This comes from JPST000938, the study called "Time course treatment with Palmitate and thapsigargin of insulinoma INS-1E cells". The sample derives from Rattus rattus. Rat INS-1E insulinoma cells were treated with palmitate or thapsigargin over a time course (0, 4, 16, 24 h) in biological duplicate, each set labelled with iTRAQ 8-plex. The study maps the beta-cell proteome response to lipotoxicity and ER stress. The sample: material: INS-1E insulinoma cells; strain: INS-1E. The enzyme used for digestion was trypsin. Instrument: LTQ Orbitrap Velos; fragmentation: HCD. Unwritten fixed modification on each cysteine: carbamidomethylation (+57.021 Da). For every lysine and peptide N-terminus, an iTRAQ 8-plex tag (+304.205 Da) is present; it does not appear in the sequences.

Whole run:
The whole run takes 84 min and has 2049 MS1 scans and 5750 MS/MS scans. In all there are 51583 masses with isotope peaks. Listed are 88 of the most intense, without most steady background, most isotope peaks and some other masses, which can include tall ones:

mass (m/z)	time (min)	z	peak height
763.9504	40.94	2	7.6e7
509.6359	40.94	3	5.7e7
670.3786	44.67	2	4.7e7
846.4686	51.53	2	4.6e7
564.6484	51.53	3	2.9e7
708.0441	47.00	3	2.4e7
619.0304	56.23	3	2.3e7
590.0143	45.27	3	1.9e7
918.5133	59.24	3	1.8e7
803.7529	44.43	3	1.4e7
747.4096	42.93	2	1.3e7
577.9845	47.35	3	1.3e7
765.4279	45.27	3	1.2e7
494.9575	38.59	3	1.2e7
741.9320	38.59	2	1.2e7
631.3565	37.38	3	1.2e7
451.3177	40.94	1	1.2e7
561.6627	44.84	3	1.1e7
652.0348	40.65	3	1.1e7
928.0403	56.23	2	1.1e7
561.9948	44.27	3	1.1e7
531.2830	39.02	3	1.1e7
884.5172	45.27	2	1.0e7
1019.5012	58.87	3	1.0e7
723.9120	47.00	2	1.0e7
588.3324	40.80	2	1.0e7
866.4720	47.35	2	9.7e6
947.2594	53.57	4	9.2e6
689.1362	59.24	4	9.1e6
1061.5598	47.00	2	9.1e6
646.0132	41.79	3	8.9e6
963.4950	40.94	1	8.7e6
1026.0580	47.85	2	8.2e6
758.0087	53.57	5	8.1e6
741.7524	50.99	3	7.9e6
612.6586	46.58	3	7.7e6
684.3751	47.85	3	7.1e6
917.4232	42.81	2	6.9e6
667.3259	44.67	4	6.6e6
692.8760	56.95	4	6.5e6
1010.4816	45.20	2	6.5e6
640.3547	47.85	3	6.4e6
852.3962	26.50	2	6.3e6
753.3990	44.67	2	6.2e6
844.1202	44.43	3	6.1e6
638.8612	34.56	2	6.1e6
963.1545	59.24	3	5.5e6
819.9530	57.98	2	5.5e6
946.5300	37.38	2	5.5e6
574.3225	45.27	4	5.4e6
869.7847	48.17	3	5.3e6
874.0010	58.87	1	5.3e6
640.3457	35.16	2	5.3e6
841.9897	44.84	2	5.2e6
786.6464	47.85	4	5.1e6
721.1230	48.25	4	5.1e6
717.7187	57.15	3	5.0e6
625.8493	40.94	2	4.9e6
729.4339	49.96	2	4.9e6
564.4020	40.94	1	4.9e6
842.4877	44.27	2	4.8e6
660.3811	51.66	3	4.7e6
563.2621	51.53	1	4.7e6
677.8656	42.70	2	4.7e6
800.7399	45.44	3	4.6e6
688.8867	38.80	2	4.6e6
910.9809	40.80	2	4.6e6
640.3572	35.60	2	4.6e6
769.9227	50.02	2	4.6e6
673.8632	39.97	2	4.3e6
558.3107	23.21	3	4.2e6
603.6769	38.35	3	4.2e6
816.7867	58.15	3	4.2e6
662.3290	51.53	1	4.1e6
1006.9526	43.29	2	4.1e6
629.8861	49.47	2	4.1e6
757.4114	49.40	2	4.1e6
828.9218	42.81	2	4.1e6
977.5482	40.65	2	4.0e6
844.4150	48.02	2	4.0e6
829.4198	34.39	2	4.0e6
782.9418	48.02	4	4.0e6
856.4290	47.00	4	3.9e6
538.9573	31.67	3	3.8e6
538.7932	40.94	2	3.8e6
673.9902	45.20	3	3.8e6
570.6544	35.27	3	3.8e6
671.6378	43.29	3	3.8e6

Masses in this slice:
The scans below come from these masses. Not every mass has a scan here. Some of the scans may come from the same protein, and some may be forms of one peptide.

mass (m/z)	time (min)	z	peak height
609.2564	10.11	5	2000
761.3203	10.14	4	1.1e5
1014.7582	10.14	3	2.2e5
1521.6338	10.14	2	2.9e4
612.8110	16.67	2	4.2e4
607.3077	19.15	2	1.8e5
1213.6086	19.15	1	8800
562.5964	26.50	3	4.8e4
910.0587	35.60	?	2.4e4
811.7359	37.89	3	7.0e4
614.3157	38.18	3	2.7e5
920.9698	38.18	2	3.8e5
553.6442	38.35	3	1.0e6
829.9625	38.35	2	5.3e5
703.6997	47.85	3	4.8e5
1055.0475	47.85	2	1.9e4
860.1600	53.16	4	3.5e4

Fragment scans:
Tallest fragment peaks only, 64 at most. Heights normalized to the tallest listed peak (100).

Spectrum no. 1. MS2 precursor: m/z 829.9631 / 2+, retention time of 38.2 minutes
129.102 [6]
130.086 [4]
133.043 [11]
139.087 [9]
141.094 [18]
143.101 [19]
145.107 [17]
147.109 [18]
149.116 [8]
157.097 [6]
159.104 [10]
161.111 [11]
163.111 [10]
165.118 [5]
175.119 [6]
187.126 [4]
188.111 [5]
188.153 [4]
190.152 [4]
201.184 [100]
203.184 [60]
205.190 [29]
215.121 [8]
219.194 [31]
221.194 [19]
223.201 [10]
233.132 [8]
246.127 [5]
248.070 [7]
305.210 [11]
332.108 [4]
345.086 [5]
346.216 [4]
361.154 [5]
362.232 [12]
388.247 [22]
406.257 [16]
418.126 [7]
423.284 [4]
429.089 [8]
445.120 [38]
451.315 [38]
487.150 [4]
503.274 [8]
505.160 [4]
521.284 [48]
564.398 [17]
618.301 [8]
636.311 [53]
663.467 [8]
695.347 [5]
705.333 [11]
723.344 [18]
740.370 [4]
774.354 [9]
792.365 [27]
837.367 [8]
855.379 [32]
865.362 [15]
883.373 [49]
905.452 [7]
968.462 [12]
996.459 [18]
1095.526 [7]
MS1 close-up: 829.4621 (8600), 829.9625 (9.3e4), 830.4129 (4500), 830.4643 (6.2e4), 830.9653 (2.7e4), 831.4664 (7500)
Suggested sequence: TDDSCIVLK
How sure: 99%
Close rivals: none
From: Armadillo repeat-containing protein 8 (Armc8, F1M943, Rattus norvegicus)
Peaks accounted for:
133.043  imm(C(cam))
305.210  intact tag
361.154  int SCI
406.257  b1
451.315  y1
503.274  b2-18
521.284  b2
564.398  y2
618.301  b3-18
636.311  b3
663.467  y3
695.347  a4
705.333  b4-18
723.344  b4
855.379  a5
865.362  b5-18
883.373  b5
968.462  a6
996.459  b6
1095.526  b7

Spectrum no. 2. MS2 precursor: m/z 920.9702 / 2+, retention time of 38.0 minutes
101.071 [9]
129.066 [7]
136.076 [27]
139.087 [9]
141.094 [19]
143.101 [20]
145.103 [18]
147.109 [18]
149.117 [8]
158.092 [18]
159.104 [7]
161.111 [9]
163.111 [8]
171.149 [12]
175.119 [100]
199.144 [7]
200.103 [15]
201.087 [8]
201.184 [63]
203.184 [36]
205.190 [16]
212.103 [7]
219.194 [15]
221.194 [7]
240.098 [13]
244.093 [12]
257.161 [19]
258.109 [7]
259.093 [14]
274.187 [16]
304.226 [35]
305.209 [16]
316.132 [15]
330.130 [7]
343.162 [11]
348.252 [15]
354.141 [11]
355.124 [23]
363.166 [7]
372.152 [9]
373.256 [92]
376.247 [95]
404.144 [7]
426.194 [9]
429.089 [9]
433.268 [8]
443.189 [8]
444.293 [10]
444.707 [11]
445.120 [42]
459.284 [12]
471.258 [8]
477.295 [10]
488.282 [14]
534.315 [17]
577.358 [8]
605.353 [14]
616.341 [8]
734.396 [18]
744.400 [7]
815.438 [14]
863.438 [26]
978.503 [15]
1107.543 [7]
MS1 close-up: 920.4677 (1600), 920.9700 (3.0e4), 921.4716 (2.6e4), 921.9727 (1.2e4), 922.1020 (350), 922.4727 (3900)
Suggested sequence: ATGAEEYAQQDVVR
How sure: 99%
Close rivals: none
From: 2',3'-cyclic-nucleotide 3'-phosphodiesterase (Cnp, P13233, Rattus norvegicus)
Peaks accounted for:
101.071  imm(Q)
129.066  int GA
136.076  imm(Y)
158.092  y1-17
171.149  int VV-28
175.119  y1
199.144  int VV
200.103  int AQ
201.087  int AE
240.098  int GAE-18
244.093  int QD
257.161  y2-17
258.109  int GAE
259.093  int EE
274.187  y2
305.209  intact tag
330.130  int AEE
343.162  int QDV
348.252  a1
363.166  int YAQ
372.152  int QQD
373.256  y3
376.247  b1
443.189  int AQQD
459.284  b2-18
471.258  y4-17
477.295  b2
488.282  y4
534.315  b3
577.358  a4
605.353  b4
616.341  y5
734.396  b5
744.400  y6
815.438  y7
863.438  b6
978.503  y8
1107.543  y9

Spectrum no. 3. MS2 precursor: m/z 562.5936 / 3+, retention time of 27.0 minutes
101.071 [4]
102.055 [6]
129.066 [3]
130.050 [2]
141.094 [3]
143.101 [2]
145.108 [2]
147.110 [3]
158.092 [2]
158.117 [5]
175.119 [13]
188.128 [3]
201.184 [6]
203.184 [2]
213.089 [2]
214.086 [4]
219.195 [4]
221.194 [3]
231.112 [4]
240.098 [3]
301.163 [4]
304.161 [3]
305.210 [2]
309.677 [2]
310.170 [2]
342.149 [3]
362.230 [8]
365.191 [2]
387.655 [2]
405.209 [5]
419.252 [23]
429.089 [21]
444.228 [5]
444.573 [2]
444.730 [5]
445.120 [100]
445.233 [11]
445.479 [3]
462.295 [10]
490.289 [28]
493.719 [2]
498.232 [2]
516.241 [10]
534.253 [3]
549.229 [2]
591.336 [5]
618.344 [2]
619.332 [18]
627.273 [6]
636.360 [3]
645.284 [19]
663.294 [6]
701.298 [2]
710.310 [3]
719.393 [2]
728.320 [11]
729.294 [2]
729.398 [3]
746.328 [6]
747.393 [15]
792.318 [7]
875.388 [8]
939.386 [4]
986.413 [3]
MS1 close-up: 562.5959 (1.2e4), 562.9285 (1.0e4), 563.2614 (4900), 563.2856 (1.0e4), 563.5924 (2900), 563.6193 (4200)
Suggested sequence: no confident match

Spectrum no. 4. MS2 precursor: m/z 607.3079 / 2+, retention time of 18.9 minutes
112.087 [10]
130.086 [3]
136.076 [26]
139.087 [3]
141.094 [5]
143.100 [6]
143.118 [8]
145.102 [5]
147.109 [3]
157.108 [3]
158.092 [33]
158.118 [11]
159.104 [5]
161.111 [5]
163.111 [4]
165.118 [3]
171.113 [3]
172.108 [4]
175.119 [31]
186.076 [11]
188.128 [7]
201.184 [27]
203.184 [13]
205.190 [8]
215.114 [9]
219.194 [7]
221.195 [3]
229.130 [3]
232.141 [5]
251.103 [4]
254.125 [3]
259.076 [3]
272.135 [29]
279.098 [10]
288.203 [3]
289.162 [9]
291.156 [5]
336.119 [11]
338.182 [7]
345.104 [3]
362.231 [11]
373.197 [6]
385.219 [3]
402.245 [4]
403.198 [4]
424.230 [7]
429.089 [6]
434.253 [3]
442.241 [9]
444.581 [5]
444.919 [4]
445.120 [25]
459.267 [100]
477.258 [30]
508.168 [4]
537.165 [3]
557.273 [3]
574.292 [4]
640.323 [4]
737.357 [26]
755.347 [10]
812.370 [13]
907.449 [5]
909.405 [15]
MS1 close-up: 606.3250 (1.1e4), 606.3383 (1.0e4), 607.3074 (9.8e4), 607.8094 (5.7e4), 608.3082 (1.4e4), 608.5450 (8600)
Suggested sequence: GDYDGIGGR
How sure: 99%
Close rivals: none
From: RNA helicase (Ddx3x, D4ADE8, Rattus norvegicus)
Peaks accounted for:
112.087  imm(R-17)
136.076  imm(Y)
143.118  int GI-28
157.108  y1-18
158.092  y1-17
171.113  int GI
175.119  y1
215.114  y2-17
232.141  y2
251.103  int DY-28
272.135  y3-17
279.098  int DY
289.162  y3
336.119  int YDG
362.231  b1
385.219  y4-17
402.245  y4
442.241  y5-17
459.267  y5
477.258  b2
557.273  y6-17
574.292  y6
640.323  b3
737.357  y7
755.347  b4
812.370  b5
907.449  b6-18

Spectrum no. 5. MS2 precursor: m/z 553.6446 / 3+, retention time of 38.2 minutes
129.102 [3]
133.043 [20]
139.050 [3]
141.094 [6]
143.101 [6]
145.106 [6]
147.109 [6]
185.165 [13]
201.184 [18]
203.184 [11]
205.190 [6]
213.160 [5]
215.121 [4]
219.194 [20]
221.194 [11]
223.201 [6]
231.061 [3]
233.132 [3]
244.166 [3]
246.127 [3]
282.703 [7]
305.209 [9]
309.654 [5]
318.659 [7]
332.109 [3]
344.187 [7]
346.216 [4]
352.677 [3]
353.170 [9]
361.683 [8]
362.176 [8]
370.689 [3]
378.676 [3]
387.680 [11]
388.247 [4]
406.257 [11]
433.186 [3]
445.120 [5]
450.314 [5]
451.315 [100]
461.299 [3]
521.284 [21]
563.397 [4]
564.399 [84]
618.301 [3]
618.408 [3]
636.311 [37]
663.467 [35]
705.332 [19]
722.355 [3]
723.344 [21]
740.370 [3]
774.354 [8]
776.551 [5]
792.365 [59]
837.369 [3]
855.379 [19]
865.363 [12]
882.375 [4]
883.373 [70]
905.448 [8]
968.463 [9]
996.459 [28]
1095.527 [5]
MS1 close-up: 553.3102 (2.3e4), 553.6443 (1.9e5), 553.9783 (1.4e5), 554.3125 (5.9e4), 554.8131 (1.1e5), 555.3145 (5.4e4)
The same neutral mass as scan 1, at another charge and at about the same time. The peaks in common include scan 1's b3, b4, b5, b6, b7, y1, y2 and y3.
Suggested sequence: TDDSCIVLK
How sure: 99%
Close rivals: none
From: Armadillo repeat-containing protein 8 (Armc8, F1M943, Rattus norvegicus)
Peaks accounted for:
133.043  imm(C(cam))
185.165  int IV-28
213.160  int IV
231.061  int DD
282.703  y2(2+)
305.209  intact tag
406.257  b1
451.315  y1
521.284  b2
564.399  y2
618.301  b3-18
636.311  b3
663.467  y3
705.332  b4-18
723.344  b4
776.551  y4
855.379  a5
865.363  b5-18
883.373  b5
968.463  a6
996.459  b6
1095.527  b7

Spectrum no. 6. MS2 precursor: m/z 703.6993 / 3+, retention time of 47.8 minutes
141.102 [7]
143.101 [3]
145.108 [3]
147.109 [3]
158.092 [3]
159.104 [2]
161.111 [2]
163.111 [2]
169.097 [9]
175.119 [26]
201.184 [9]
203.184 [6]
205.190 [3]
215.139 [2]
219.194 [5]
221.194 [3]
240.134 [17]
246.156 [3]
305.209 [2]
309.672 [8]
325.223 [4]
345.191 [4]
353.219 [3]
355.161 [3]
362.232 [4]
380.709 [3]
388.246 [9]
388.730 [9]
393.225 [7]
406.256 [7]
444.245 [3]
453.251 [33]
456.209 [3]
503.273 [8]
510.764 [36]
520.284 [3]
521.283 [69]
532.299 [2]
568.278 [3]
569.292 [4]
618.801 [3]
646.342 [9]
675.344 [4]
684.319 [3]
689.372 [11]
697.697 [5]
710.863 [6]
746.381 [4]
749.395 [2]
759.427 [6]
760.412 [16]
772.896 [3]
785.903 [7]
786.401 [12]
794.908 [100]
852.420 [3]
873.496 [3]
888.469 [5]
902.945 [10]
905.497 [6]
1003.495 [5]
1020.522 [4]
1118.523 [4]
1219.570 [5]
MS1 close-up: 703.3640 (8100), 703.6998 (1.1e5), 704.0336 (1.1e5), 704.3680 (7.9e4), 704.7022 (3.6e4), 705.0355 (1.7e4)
Suggested sequence: TDPAALTDDEINRFAR
How sure: 99%
Close rivals: none
From: C-1-tetrahydrofolate synthase, cytoplasmic (Mthfd1, P27653, Rattus norvegicus)
Peaks accounted for:
141.102  int PA-28
158.092  y1-17
169.097  int PA
175.119  y1
215.139  int LT
240.134  int PAA
246.156  y2
305.209  intact tag
353.219  int PAAL
355.161  int DPAA
388.730  y6(2+)
393.225  y3
406.256  b1
444.245  y7-18(2+)
453.251  y7(2+)
503.273  b2-18
510.764  y8(2+)
521.283  b2
532.299  y4-17
568.278  y9(2+)
569.292  int PAALTD
618.801  y10(2+)
646.342  y5-17
675.344  y11(2+)
689.372  b4
697.697  parent-18(3+)
710.863  y12(2+)
746.381  y13(2+)
759.427  y6-17
760.412  b5
785.903  y14-18(2+)
786.401  y14-17(2+)
794.908  y14(2+)
852.420  y15(2+)
873.496  b6
888.469  y7-17
905.497  y7
1003.495  y8-17
1020.522  y8
1118.523  y9-17
1219.570  y10-17

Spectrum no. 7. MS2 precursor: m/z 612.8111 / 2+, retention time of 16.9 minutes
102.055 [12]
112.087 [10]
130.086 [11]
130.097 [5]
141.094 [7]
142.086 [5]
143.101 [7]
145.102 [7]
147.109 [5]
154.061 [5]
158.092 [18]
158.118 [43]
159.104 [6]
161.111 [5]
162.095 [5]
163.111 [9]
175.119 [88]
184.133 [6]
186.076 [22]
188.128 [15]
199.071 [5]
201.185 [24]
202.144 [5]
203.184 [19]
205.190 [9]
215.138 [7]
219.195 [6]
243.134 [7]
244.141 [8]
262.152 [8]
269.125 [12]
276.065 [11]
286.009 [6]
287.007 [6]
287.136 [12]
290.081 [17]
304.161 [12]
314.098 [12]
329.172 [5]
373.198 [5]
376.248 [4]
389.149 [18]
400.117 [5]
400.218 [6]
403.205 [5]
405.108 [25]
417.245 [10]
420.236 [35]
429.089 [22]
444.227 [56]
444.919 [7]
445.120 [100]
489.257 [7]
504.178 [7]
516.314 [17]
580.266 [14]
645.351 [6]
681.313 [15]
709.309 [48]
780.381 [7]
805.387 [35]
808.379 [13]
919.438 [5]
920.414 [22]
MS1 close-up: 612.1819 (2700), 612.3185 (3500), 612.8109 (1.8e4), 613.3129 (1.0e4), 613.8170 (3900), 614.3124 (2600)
Suggested sequence: DCEVIER
How sure: 99%
Close rivals: none
From: Dynamin-1-like protein (Dnm1l, O35303, Rattus norvegicus)
Peaks accounted for:
102.055  imm(E)
112.087  imm(R-17)
158.092  y1-17
175.119  y1
287.136  y2-17
304.161  y2
389.149  int CEV
400.218  y3-17
417.245  y3
420.236  b1
516.314  y4
580.266  b2
645.351  y5
681.313  a3
709.309  b3
780.381  a4
805.387  y6
808.379  b4

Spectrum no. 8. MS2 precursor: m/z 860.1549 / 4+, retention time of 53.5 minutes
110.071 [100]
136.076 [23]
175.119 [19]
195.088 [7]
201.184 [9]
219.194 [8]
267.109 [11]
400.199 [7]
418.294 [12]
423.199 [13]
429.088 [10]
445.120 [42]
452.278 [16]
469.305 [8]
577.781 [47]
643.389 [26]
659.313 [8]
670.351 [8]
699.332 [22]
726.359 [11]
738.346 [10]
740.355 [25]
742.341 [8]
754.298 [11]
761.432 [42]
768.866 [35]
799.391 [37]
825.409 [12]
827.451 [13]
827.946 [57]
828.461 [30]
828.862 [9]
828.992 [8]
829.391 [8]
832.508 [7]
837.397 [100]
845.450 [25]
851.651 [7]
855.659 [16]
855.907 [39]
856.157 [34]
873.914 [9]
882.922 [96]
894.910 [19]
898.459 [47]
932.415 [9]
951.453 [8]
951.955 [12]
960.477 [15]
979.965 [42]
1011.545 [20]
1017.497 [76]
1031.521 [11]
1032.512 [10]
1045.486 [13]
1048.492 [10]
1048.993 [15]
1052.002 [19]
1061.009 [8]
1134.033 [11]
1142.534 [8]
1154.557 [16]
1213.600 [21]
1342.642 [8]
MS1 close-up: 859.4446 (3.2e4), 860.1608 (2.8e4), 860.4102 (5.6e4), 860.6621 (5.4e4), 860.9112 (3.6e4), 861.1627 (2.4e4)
Suggested sequence: none found

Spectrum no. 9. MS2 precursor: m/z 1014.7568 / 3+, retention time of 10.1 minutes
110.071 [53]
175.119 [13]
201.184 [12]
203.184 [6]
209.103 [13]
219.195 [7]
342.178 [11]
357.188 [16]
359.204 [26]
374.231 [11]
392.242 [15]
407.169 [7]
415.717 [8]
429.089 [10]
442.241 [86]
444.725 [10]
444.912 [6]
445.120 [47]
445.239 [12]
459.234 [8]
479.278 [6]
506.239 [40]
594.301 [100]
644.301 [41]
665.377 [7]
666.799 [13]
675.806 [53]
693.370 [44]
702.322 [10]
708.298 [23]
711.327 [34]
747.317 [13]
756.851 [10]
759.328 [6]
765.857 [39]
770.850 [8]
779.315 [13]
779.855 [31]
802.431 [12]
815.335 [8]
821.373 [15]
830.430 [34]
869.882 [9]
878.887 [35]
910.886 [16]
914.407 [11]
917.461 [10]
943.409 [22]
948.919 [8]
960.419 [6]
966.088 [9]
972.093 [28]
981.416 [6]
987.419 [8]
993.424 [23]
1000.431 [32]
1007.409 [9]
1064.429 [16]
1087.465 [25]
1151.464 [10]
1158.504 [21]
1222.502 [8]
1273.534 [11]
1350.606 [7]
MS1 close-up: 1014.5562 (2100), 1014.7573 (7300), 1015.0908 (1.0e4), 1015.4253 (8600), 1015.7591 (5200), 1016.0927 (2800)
Suggested sequence: SSDVHSSGSSDAHM(+15.99)DASGPSDSDM(+15.99)PSR
How sure: 99%
Close rivals: none
From: U2 snRNP-associated SURP motif-containing protein (U2surp, A0A8I5ZXP5, Rattus norvegicus)
Peaks accounted for:
110.071  imm(H)
175.119  y1
209.103  int AH
342.178  y3-17
359.204  y3
392.242  b1
415.717  b5(2+)
442.241  y4-64
459.234  b6(2+)
479.278  b2
506.239  y4
594.301  b3
644.301  y6-64
665.377  a4
666.799  b11-18(2+)
675.806  b11(2+)
693.370  b4
702.322  b12-18(2+)
708.298  y6
711.327  b12(2+)
759.328  y7-64
770.850  b13-18(2+)
779.855  b13(2+)
802.431  a5
830.430  b5
910.886  b15(2+)
917.461  b6
943.409  y9-64
993.424  parent-64(3+)
1000.431  y10-64
1007.409  y9
1064.429  y10
1087.465  y11-64
1151.464  y11
1158.504  y12-64
1222.502  y12
1273.534  y13-64
1350.606  b11

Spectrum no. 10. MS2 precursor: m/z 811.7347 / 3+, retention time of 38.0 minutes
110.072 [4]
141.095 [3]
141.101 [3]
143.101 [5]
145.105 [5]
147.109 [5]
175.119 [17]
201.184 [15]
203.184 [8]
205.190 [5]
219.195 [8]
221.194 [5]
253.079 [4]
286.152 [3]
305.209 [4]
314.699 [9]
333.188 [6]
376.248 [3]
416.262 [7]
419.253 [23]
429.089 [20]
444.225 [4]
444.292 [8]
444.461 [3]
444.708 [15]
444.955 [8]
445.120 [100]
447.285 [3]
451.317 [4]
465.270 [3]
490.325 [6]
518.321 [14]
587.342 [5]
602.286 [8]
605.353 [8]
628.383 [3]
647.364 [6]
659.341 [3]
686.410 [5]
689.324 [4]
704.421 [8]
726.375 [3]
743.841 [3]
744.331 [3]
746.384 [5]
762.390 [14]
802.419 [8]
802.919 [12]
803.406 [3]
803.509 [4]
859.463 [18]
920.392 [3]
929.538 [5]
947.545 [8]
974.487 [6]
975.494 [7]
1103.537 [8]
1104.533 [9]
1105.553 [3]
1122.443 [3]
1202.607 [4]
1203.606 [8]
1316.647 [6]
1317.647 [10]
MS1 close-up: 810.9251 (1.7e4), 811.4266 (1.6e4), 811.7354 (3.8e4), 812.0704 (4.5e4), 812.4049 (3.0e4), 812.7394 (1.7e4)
Suggested sequence: AAASVVSGPPVASDCASPGDSAR
How sure: 99%
Close rivals: none
From: Caskin-1 (Caskin1, Q8VHK2, Rattus norvegicus)
Peaks accounted for:
175.119  y1
305.209  intact tag
333.188  y3
376.248  b1
447.285  b2
490.325  a3
518.321  b3
587.342  b4-18
602.286  y6
605.353  b4
686.410  b5-18
689.324  y7
704.421  b5
743.841  y15(2+)
744.331  y15(2+) 13C
920.392  y9
929.538  b8-18
947.545  b8
1122.443  y11

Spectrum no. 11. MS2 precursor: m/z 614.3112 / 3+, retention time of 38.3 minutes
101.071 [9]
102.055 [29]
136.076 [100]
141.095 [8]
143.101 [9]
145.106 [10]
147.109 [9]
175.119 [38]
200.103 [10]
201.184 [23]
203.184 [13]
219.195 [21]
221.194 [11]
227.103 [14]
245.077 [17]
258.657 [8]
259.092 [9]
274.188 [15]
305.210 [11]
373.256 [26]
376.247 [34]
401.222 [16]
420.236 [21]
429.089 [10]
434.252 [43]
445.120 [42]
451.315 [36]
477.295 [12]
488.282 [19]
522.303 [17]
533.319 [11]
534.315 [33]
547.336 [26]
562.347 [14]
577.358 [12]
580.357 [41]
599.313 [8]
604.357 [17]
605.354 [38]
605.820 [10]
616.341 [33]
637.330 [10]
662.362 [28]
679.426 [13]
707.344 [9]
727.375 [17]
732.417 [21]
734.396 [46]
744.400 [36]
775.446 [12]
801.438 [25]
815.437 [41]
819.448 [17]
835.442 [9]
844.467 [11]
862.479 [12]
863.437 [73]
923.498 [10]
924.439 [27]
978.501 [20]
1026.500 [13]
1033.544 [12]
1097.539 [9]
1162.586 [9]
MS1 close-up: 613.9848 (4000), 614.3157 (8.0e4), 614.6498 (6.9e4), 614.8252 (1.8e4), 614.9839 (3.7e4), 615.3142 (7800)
Same neutral mass as scan 2, in a different charge state and at about the same time. Recurring here: scan 2's y1, y2, y3, y4, y5, y6, y7 and y8.
Suggested sequence: ATGAEEYAQQDVVR
How sure: 90%
Close rivals: none
From: 2',3'-cyclic-nucleotide 3'-phosphodiesterase (Cnp, P13233, Rattus norvegicus)
Peaks accounted for:
101.071  imm(Q)
102.055  imm(E)
136.076  imm(Y)
175.119  y1
200.103  int AQ
259.092  int EE
274.188  y2
305.210  intact tag
373.256  y3
376.247  b1
477.295  b2
488.282  y4
534.315  b3
577.358  a4
599.313  y5-17
605.354  b4
616.341  y5
727.375  y6-17
734.396  b5
744.400  y6
815.437  y7
835.442  a6
863.437  b6
978.501  y8
1026.500  b7
1097.539  b8

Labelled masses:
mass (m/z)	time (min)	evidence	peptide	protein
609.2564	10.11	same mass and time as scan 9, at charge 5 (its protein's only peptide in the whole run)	SSDVHSSGSSDAHM(+15.99)DASGPSDSDM(+15.99)PSR	U2surp (rests on one peptide)
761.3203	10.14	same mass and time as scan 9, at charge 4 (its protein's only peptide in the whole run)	SSDVHSSGSSDAHM(+15.99)DASGPSDSDM(+15.99)PSR	U2surp (rests on one peptide)
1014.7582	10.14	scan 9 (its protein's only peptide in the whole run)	SSDVHSSGSSDAHM(+15.99)DASGPSDSDM(+15.99)PSR	U2surp (rests on one peptide)
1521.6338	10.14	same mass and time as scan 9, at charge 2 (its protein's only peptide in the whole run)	SSDVHSSGSSDAHM(+15.99)DASGPSDSDM(+15.99)PSR	U2surp (rests on one peptide)
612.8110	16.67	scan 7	DCEVIER	Dnm1l
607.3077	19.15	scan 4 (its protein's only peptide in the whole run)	GDYDGIGGR	Ddx3x (rests on one peptide)
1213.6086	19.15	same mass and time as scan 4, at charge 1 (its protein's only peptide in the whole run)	GDYDGIGGR	Ddx3x (rests on one peptide)
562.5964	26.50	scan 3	unknown	-
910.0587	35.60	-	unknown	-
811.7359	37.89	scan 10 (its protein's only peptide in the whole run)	AAASVVSGPPVASDCASPGDSAR	Caskin1 (rests on one peptide)
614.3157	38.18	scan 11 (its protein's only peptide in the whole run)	ATGAEEYAQQDVVR	Cnp (rests on one peptide)
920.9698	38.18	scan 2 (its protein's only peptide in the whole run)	ATGAEEYAQQDVVR	Cnp (rests on one peptide)
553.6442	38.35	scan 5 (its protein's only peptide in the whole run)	TDDSCIVLK	Armc8 (rests on one peptide)
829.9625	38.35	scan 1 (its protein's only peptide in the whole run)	TDDSCIVLK	Armc8 (rests on one peptide)
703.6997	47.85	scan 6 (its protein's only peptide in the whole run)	TDPAALTDDEINRFAR	Mthfd1 (rests on one peptide)
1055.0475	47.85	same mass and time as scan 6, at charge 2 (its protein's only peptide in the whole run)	TDPAALTDDEINRFAR	Mthfd1 (rests on one peptide)
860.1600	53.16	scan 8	unknown	-